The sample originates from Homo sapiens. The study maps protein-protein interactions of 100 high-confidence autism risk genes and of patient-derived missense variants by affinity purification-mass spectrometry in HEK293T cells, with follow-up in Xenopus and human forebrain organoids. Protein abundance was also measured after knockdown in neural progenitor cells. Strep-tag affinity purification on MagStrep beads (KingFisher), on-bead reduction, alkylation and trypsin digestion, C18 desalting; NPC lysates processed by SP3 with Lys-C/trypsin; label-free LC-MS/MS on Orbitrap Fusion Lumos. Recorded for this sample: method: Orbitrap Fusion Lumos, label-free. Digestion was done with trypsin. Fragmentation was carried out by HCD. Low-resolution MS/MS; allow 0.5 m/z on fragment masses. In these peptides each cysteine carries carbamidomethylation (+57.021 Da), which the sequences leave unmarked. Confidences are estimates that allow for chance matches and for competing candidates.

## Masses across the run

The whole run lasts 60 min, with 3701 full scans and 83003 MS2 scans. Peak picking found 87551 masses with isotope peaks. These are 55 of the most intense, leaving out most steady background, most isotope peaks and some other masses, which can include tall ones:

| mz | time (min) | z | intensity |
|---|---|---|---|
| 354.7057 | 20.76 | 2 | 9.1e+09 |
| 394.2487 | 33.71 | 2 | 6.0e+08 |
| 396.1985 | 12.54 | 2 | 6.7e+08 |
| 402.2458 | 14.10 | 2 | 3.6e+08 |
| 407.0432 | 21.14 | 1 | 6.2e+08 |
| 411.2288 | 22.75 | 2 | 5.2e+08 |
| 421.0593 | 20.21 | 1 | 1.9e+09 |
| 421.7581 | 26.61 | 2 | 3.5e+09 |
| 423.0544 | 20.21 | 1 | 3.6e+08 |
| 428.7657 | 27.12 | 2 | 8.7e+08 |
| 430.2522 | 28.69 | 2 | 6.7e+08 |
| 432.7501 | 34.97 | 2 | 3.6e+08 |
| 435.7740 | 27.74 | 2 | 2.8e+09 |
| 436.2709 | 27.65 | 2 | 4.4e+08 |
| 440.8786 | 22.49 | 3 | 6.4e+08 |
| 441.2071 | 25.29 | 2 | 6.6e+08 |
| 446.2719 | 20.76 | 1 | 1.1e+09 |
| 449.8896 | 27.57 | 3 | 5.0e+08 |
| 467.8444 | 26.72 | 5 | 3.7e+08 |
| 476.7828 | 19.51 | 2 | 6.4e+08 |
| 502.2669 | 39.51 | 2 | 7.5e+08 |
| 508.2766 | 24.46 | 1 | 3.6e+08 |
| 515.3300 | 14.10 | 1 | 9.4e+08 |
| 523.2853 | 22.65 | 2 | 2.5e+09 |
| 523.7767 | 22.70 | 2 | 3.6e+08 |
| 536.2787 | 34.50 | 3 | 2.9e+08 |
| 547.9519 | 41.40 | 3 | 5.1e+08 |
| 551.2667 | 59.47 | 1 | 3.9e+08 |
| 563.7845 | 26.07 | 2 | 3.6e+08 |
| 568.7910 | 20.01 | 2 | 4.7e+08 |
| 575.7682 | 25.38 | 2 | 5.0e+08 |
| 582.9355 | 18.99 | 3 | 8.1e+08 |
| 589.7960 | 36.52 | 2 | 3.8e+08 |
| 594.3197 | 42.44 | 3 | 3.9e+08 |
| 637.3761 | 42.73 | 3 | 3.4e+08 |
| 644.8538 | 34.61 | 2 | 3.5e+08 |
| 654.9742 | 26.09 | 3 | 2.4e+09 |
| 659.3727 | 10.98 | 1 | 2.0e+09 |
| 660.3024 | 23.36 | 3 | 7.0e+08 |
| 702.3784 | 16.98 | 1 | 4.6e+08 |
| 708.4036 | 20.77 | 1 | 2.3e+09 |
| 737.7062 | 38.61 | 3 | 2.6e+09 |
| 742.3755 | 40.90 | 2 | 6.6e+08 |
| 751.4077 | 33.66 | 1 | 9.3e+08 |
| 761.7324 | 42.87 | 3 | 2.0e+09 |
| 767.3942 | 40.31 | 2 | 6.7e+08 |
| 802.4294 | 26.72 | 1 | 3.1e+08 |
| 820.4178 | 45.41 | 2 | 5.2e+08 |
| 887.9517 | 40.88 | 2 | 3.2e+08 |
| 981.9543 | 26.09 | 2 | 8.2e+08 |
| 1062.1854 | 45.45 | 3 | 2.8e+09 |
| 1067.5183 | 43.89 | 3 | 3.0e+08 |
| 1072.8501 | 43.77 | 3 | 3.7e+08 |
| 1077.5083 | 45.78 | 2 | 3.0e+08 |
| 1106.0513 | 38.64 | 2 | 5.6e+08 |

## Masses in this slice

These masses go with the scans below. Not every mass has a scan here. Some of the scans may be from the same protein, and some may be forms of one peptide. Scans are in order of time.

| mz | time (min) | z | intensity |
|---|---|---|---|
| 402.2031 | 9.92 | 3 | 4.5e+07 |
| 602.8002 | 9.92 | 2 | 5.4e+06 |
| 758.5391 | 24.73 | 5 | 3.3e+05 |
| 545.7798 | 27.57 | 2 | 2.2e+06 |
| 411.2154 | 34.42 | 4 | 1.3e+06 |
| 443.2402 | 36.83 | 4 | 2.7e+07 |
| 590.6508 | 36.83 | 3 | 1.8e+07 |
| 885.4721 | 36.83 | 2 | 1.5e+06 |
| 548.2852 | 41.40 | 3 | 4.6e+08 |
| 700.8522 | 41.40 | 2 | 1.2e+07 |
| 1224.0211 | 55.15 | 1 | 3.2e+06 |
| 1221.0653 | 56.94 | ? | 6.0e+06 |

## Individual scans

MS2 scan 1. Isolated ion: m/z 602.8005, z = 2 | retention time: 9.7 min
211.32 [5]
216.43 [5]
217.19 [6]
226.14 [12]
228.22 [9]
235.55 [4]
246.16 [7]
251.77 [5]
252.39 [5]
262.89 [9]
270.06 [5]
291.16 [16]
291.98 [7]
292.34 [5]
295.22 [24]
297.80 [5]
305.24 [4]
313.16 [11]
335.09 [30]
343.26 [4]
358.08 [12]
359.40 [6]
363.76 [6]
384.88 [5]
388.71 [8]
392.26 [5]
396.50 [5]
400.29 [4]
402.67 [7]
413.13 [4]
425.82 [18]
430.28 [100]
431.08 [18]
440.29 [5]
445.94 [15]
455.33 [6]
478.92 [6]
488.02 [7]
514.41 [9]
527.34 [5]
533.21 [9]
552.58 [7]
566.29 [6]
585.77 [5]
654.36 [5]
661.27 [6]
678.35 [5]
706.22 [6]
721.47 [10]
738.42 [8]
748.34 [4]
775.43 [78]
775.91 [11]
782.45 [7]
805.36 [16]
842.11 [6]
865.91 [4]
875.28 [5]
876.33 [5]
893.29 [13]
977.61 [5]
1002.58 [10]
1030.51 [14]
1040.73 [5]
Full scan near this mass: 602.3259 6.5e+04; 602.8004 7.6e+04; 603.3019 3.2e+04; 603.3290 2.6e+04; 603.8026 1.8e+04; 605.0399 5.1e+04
Suggested sequence: ARSDPTHQHR
Probability correct: 0.99
Protein: Dual specificity tyrosine-phosphorylation-regulated kinase 1A (DYRK1A, Q13627)
Matched peaks: b2 at 228.22, y2-NH3 at 295.22, b4-NH3 at 413.13, b4 at 430.28, b4 isotope at 431.08, y3 at 440.29, y7++ at 445.94, b5 at 527.34, y5-NH3 at 661.27, y5 at 678.35, b7-NH3 at 748.34, y6 at 775.43, y8 at 977.61, b9 at 1030.51

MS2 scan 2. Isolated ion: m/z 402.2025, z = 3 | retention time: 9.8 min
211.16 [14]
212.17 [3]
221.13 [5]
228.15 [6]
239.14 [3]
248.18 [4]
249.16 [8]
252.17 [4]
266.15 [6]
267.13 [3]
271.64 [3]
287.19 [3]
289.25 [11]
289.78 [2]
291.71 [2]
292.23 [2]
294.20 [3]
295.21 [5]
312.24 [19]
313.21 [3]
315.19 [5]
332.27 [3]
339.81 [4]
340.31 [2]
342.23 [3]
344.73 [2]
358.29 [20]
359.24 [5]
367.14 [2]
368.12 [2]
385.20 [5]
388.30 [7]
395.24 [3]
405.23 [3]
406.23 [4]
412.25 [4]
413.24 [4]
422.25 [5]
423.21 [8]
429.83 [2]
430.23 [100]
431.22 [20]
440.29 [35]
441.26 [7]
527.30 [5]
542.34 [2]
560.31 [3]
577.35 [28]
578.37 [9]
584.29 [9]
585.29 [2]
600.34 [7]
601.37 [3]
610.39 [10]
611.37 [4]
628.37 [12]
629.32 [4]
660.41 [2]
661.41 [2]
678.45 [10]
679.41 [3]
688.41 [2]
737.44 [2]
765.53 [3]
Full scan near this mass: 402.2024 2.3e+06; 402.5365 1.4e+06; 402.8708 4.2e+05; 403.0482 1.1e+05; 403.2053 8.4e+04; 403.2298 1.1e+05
Same neutral mass as scan 1, at another charge and at about the same time. Recurring here: scan 1's b2, b4, b5, y3 and y5.
Suggested sequence: ARSDPTHQHR
Probability correct: 0.99
Protein: Dual specificity tyrosine-phosphorylation-regulated kinase 1A (DYRK1A, Q13627)
Matched peaks: b2-NH3 at 211.16, b2 at 228.15, a3 at 287.19, y4++ at 289.25, y2 at 312.24, b3 at 315.19, b4-H2O at 412.25, b4-NH3 at 413.24, y3-NH3 at 423.21, b4 at 430.23, b4 isotope at 431.22, y3 at 440.29, y3 isotope at 441.26, b5 at 527.30, y4 at 577.35, y4 isotope at 578.37, b6-H2O at 610.39, b6 at 628.37, b6 isotope at 629.32, y5 at 678.45, y5 isotope at 679.41

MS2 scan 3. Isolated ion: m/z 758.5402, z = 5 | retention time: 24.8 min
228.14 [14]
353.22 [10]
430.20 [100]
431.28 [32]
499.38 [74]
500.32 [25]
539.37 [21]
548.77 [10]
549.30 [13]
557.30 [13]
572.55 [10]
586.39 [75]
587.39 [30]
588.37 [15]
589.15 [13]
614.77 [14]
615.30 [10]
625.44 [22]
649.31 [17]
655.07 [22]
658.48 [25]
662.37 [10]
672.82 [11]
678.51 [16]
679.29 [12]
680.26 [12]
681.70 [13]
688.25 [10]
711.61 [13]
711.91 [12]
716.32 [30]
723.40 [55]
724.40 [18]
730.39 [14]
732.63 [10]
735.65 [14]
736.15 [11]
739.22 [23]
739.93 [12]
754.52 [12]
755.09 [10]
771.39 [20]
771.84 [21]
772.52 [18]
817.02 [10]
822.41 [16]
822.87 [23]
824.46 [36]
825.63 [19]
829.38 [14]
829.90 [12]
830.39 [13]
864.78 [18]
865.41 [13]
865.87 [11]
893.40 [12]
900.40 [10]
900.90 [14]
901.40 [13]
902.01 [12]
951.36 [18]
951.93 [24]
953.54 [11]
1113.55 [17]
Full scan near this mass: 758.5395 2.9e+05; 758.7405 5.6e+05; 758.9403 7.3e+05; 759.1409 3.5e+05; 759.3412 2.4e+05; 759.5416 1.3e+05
Suggested sequence: ARSDPTHQHRHS(ph)GGHFTAAVQAMDCETHSPQVR
Probability correct: 0.85
Protein: Dual specificity tyrosine-phosphorylation-regulated kinase 1A (DYRK1A, Q13627)
Matched peaks: b2 at 228.14, b4 at 430.20, b4 isotope at 431.28, y4 at 499.38, y4 isotope at 500.32, y9++ at 557.30, y5 at 586.39, y5 isotope at 587.39, y10++ at 614.77, b11++ at 662.37, y6 at 723.40, y6 isotope at 724.40, parent-H3PO4^5 at 739.22, b15-H3PO4++ at 822.41, y7 at 824.46, y7 isotope at 825.63, y14++ at 829.38, b8 at 893.40, y16++ at 900.90, y8 at 953.54, y9 at 1113.55

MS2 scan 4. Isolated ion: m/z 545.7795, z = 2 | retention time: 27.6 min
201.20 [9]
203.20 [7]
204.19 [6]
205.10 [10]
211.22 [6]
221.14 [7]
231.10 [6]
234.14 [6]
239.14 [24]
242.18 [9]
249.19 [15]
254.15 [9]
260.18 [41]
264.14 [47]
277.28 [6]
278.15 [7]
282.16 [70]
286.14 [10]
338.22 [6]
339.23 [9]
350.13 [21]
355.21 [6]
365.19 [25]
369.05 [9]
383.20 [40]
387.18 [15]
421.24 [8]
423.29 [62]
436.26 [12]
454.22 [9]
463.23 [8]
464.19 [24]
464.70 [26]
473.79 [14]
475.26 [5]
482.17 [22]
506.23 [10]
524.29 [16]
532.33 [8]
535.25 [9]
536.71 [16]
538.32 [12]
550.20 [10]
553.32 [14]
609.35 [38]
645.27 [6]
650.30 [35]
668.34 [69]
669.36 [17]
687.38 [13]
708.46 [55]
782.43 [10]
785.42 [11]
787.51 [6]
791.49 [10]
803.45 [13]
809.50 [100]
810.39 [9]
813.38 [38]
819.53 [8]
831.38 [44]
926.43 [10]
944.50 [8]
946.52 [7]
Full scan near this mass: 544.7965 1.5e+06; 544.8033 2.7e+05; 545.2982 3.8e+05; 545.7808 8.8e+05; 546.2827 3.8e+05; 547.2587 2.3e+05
Suggested sequence: SGHTVADYLK
Probability correct: 0.99
Protein: Dual specificity tyrosine-phosphorylation-regulated kinase 1A (DYRK1A, Q13627)
Matched peaks: y2-H2O at 242.18, a3 at 254.15, y2 at 260.18, b3-H2O at 264.14, b6++ at 277.28, b3 at 282.16, a4 at 355.21, b4-H2O at 365.19, b4 at 383.20, y3 at 423.29, a5 at 454.22, b5-H2O at 464.19, y8++ at 473.79, b5 at 482.17, b6-H2O at 535.25, parent-H2O++ at 536.71, y4 at 538.32, b6 at 553.32, y5 at 609.35, b7-H2O at 650.30, b7 at 668.34, b7 isotope at 669.36, y6 at 708.46, y7-H2O at 791.49, y7 at 809.50, y7 isotope at 810.39, b8-H2O at 813.38, b8 at 831.38, b9-H2O at 926.43, b9 at 944.50, y8 at 946.52

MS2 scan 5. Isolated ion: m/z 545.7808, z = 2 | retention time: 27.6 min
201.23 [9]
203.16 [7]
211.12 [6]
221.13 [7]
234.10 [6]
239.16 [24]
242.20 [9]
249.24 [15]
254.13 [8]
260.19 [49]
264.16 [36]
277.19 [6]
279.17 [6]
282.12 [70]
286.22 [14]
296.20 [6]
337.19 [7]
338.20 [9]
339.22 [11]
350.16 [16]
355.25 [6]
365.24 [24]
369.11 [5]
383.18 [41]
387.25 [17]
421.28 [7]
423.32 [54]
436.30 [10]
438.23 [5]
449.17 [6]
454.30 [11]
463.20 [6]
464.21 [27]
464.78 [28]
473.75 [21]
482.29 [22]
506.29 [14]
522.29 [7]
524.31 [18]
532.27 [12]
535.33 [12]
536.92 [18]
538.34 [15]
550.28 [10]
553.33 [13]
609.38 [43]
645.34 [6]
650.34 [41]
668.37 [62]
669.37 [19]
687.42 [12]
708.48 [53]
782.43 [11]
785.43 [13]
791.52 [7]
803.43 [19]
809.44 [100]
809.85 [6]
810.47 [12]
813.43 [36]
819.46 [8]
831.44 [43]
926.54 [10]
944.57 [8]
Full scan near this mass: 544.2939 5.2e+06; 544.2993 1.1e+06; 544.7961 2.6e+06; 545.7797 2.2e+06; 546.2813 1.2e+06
Same precursor as scan 4 and at about the same time. The peaks in common include scan 4's b9, y2, y3, y4, y5, y6, y7 and y8++.
Suggested sequence: SGHTVADYLK
Probability correct: 0.99
Protein: Dual specificity tyrosine-phosphorylation-regulated kinase 1A (DYRK1A, Q13627)
Matched peaks: y2-H2O at 242.20, a3 at 254.13, y2 at 260.19, b3-H2O at 264.16, b6++ at 277.19, b3 at 282.12, y5-H2O++ at 296.20, a4 at 355.25, b4-H2O at 365.24, b4 at 383.18, y3 at 423.32, a5 at 454.30, b5-H2O at 464.21, y8++ at 473.75, b5 at 482.29, b6-H2O at 535.33, parent-H2O++ at 536.92, y4 at 538.34, b6 at 553.33, y5 at 609.38, b7-H2O at 650.34, b7 at 668.37, b7 isotope at 669.37, y6 at 708.48, y7-H2O at 791.52, a8 at 803.43, y7 at 809.44, b8-H2O at 813.43, b8 at 831.44, b9-H2O at 926.54, b9 at 944.57

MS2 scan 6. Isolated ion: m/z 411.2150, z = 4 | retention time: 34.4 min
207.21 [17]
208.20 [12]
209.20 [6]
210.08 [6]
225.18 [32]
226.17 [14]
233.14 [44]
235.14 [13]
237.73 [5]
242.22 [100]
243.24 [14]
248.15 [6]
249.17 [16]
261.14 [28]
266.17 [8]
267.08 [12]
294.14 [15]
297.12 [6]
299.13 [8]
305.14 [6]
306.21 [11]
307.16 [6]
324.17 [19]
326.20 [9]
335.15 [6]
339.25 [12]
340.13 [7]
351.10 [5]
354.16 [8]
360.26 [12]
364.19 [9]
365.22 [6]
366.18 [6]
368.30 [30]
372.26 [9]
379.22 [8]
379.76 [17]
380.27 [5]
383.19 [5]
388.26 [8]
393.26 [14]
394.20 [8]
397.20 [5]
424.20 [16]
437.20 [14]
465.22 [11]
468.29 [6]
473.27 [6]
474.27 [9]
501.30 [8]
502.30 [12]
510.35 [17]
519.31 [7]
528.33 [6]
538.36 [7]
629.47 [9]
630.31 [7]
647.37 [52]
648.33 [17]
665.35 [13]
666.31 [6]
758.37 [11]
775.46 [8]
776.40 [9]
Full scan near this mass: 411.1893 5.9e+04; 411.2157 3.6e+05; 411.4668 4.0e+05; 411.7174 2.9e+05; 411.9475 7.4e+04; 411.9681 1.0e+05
Suggested sequence: IQPYYALQHSFFK
Probability correct: 0.99
Protein: Dual specificity tyrosine-phosphorylation-regulated kinase 1A (DYRK1A, Q13627)
Matched peaks: b2-NH3 at 225.18, b2 at 242.22, y2 at 294.14, b3 at 339.25, y6++ at 397.20, a4 at 474.27, b4 at 502.30, y12+++ or y4-H2O at 510.35, y4 at 528.33, b5-H2O or y5-H2O at 647.37, y5 or b5 at 665.35, y6-NH3 at 776.40

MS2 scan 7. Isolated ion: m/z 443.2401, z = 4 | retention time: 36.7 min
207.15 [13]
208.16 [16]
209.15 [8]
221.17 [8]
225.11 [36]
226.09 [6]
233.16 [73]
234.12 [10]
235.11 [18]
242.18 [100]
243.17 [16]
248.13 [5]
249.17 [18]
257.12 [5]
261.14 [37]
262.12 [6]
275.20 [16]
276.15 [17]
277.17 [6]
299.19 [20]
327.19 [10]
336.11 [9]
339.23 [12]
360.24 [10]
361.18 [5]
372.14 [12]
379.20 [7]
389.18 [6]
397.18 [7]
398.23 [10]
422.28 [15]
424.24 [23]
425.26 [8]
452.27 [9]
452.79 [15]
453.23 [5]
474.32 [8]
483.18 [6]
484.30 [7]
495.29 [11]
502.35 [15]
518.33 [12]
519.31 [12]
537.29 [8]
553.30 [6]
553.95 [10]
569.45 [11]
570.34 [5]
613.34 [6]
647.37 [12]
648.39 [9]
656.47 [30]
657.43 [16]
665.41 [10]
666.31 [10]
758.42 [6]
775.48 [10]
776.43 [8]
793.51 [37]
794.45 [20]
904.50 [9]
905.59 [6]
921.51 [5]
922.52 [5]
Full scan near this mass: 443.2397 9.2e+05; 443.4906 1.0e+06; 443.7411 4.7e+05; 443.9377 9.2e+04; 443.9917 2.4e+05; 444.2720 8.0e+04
Against scan 6, this peptide measures about 128.10 Da heavier. Shared peaks include that scan's b2, b3 and b4. Moved by the same mass: scan 6's y2 to 422.28 (y3 here), y4 to 656.47 (y5 here).
Suggested sequence: IQPYYALQHSFFKK
Probability correct: 0.99
Protein: Dual specificity tyrosine-phosphorylation-regulated kinase 1A (DYRK1A, Q13627)
Matched peaks: b2-NH3 at 225.11, b2 at 242.18, y2 at 275.20, b3 at 339.23, y3 at 422.28, a4 at 474.32, b4-H2O at 484.30, b4 at 502.35, y4 at 569.45, y4 isotope at 570.34, b5-H2O at 647.37, y5 at 656.47, y5 isotope at 657.43, b5 at 665.41, y6-H2O at 775.48, y6 at 793.51, y6 isotope at 794.45, y7-NH3 at 904.50, y7-NH3 isotope at 905.59, y7 at 921.51

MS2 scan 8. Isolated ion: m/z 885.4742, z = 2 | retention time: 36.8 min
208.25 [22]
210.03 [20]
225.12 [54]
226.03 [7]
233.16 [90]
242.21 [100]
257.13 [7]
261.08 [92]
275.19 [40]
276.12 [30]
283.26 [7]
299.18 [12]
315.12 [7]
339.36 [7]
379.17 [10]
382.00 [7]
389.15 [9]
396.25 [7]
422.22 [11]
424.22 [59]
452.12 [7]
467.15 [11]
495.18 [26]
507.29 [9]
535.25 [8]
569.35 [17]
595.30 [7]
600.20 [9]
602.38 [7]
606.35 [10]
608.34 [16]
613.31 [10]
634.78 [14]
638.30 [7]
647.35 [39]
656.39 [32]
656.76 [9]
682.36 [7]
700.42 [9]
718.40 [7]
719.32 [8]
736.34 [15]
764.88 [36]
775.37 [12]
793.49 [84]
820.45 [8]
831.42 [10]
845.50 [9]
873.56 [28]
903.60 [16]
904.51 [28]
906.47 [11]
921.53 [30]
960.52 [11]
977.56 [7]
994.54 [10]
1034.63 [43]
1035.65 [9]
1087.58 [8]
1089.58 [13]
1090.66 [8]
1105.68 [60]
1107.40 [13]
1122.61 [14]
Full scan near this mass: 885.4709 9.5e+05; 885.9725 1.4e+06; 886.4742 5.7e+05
The same neutral mass as scan 7, at another charge and at about the same time. Shared peaks include that scan's b2, b3, y2, y3, y4, y5, y6 and y7.
Suggested sequence: IQPYYALQHSFFKK
Probability correct: 0.99
Protein: Dual specificity tyrosine-phosphorylation-regulated kinase 1A (DYRK1A, Q13627)
Matched peaks: b2-NH3 at 225.12, b2 at 242.21, y2-H2O at 257.13, y2 at 275.19, b3 at 339.36, y3 at 422.22, y4 at 569.35, y10++ at 634.78, y5-H2O at 638.30, b5-H2O at 647.35, y5 at 656.39, b6-H2O at 718.40, b6-NH3 at 719.32, b6 at 736.34, y12++ at 764.88, y6 at 793.49, b7-H2O at 831.42, y7-NH3 at 904.51, y7 at 921.53, b8-NH3 at 960.52, b8 at 977.56, y8 at 1034.63, y8 isotope at 1035.65, y9 at 1105.68

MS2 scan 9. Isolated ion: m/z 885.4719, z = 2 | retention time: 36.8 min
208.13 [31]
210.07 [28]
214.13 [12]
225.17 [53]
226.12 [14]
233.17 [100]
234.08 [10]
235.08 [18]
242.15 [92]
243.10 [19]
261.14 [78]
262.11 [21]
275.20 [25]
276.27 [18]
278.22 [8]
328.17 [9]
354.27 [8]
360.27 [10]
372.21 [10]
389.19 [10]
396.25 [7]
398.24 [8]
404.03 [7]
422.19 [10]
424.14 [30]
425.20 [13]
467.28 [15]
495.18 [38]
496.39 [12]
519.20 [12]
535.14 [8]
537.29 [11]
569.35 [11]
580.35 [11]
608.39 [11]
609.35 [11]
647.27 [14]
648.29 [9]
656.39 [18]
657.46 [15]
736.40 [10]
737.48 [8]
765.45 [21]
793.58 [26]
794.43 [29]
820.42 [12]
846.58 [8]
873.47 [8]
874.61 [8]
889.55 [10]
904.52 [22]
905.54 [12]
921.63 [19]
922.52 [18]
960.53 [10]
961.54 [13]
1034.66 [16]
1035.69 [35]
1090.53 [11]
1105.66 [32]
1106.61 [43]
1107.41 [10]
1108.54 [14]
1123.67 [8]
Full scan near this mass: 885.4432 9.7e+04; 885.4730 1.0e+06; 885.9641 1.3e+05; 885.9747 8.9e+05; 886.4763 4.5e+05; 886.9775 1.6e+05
The same neutral mass as scan 7, at another charge and at about the same time. The peaks in common include that scan's b2, y2, y3, y4, y5, y6 and y7.
Suggested sequence: IQPYYALQHSFFKK
Probability correct: 0.99
Protein: Dual specificity tyrosine-phosphorylation-regulated kinase 1A (DYRK1A, Q13627)
Matched peaks: a2 at 214.13, b2-NH3 at 225.17, b2 at 242.15, y2 at 275.20, y3 at 422.19, y4 at 569.35, b5-H2O at 647.27, y5 at 656.39, b6 at 736.40, y6 at 793.58, y7-NH3 at 904.52, y7-NH3 isotope at 905.54, y7 at 921.63, b8-NH3 at 960.53, y8 at 1034.66, y9 at 1105.66

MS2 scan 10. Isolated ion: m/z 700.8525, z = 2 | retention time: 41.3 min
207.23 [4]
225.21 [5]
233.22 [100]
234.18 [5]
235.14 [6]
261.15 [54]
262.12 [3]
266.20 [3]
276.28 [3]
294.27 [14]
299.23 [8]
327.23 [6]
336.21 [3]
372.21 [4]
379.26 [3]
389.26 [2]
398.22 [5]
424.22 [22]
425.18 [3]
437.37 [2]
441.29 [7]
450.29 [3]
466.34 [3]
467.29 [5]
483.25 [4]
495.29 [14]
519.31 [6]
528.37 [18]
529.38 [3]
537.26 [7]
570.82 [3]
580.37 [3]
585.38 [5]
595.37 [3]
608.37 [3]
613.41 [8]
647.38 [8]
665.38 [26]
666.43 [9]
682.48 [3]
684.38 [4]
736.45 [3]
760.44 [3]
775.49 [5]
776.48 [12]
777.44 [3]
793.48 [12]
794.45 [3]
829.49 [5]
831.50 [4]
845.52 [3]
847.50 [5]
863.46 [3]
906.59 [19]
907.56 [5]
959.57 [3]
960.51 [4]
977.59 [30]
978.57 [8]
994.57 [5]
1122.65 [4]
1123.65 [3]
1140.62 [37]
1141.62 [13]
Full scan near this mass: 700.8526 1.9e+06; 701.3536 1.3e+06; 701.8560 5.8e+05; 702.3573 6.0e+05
Relative to scan 6, the neutral mass is about 241.14 Da lighter. The peaks in common include that scan's y2 and y4. Moved by the same mass: scan 6's b4 to 261.15 (b2 here).
Suggested sequence: PYYALQHSFFK
Probability correct: 0.99
Protein: Dual specificity tyrosine-phosphorylation-regulated kinase 1A (DYRK1A, Q13627)
Matched peaks: a2 at 233.22, b2 at 261.15, y2-H2O at 276.28, y2 at 294.27, b3 at 424.22, b3 isotope at 425.18, y3 at 441.29, a4 at 467.29, b4 at 495.29, y4 at 528.37, y4 isotope at 529.38, y9++ at 570.82, a5 at 580.37, b5 at 608.37, y5-H2O at 647.38, y5 at 665.38, y5 isotope at 666.43, b6 at 736.45, y6-H2O at 775.49, y6-NH3 at 776.48, y6-NH3 isotope at 777.44, y6 at 793.48, y6 isotope at 794.45, a7 at 845.52, y7 at 906.59, y7 isotope at 907.56, y8-H2O at 959.57, y8 at 977.59, y8 isotope at 978.57, y9-H2O at 1122.65, y9 at 1140.62, y9 isotope at 1141.62

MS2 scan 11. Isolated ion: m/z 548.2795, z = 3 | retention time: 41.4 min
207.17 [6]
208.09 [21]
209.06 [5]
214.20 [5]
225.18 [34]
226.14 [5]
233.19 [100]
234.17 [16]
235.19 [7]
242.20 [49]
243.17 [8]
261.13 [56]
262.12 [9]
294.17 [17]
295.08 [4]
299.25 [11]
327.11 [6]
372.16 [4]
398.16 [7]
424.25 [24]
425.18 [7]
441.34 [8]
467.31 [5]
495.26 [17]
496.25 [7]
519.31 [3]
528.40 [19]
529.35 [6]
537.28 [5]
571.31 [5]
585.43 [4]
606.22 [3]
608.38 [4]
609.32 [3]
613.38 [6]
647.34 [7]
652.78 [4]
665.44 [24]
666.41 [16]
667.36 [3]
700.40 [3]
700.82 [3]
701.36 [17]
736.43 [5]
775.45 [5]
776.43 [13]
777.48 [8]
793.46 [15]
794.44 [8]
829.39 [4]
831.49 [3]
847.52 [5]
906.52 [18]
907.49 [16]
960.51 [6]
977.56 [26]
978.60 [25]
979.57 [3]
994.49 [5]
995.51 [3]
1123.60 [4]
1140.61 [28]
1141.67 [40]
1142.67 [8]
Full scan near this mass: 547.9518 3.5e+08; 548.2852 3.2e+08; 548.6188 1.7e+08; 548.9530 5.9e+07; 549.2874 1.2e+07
Compared with scan 6, the neutral mass is about 0.99 Da heavier. Shared peaks include scan 6's b2, y2 and y4.
Suggested sequence: IQPYYALQ(deam)HSFFK
Probability correct: 0.55
Protein: Dual specificity tyrosine-phosphorylation-regulated kinase 1A (DYRK1A, Q13627), if the peptide is right
Matched peaks: a2 at 214.20, b2-NH3 at 225.18, b2 at 242.20, y2 at 294.17, y3-NH3 at 424.25, y3-NH3 isotope at 425.18, y3 at 441.34, y4 at 528.40, y4 isotope at 529.35, y9++ at 571.31, y5 or b5 at 665.44, y11++ at 701.36, b6 at 736.43, y6-H2O at 776.43, b7-H2O at 831.49, y8 or b8 at 978.60, y9-H2O at 1123.60, y9 at 1141.67, y9 isotope at 1142.67

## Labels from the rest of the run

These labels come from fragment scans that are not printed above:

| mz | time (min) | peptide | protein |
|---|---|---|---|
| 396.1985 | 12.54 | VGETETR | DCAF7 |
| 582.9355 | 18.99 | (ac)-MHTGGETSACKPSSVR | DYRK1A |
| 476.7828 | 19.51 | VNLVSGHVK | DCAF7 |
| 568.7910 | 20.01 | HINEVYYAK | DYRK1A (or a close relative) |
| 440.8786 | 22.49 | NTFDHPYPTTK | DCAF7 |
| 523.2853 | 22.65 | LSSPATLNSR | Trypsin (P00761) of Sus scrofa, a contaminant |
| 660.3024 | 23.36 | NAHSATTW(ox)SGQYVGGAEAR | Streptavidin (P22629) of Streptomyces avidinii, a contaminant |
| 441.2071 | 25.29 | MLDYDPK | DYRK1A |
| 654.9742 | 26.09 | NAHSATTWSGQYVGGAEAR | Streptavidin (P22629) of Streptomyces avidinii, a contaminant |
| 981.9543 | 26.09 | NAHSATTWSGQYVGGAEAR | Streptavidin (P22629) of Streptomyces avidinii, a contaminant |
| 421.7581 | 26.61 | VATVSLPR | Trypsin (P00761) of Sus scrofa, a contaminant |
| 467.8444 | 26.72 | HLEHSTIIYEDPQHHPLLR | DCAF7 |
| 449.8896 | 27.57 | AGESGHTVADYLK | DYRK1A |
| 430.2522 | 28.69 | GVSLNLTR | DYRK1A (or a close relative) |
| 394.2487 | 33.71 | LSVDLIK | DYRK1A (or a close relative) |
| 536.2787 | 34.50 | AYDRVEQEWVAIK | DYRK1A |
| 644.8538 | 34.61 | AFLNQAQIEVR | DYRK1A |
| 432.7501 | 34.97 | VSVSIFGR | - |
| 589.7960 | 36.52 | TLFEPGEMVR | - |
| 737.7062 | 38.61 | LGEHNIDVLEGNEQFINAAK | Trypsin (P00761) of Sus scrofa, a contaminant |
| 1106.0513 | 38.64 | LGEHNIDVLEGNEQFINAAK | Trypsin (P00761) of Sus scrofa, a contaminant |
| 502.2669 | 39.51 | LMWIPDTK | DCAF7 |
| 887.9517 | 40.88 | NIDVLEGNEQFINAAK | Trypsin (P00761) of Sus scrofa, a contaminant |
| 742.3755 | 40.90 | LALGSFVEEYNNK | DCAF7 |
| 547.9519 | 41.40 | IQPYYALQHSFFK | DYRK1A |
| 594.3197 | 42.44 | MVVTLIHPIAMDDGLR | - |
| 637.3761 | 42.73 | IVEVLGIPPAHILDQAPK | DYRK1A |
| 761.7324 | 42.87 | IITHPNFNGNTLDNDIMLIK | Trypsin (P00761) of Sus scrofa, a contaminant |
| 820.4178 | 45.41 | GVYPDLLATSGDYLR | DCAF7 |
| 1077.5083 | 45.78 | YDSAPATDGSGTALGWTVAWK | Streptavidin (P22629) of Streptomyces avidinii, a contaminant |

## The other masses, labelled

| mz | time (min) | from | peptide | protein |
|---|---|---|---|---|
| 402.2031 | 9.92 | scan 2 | ARSDPTHQHR | DYRK1A |
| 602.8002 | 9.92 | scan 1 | ARSDPTHQHR | DYRK1A |
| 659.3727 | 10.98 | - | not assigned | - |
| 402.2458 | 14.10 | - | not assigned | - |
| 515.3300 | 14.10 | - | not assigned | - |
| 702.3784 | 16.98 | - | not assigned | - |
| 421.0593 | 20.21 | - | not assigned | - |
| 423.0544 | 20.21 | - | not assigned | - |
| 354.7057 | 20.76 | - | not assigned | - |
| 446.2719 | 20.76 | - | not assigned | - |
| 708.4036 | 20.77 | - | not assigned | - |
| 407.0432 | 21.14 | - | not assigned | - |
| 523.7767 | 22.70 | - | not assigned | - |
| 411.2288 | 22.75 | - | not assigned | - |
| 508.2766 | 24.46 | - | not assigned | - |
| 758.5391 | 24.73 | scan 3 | ARSDPTHQHRHS(ph)GGHFTAAVQAMDCETHSPQVR | DYRK1A |
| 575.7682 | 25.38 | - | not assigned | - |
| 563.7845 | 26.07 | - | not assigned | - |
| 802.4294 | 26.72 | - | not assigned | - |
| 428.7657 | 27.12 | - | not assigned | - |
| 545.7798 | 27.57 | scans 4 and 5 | SGHTVADYLK | DYRK1A |
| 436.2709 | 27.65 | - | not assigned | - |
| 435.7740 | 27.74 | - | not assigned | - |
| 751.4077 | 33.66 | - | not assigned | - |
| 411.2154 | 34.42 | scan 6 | IQPYYALQHSFFK | DYRK1A |
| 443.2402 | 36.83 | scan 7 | IQPYYALQHSFFKK | DYRK1A |
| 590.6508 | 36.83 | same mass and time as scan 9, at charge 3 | IQPYYALQHSFFKK | DYRK1A |
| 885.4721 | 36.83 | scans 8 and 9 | IQPYYALQHSFFKK | DYRK1A |
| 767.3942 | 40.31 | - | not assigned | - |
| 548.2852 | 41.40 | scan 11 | IQPYYALQ(deam)HSFFK (uncertain) | DYRK1A, if the peptide is right |
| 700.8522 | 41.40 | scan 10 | PYYALQHSFFK | DYRK1A |
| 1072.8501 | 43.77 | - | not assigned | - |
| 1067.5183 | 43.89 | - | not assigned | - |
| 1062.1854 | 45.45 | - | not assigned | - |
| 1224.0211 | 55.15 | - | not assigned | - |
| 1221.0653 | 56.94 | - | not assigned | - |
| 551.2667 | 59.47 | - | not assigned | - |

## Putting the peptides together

- Scans 1, 2, 3, 4, 5, 6, 7, 8, 9 and 10: 6 peptides of Dual specificity tyrosine-phosphorylation-regulated kinase 1A (DYRK1A, Q13627). These scans cover residues 442-451, 468-481 and 527-559 of its 763 residues. Scan 11 may belong here too.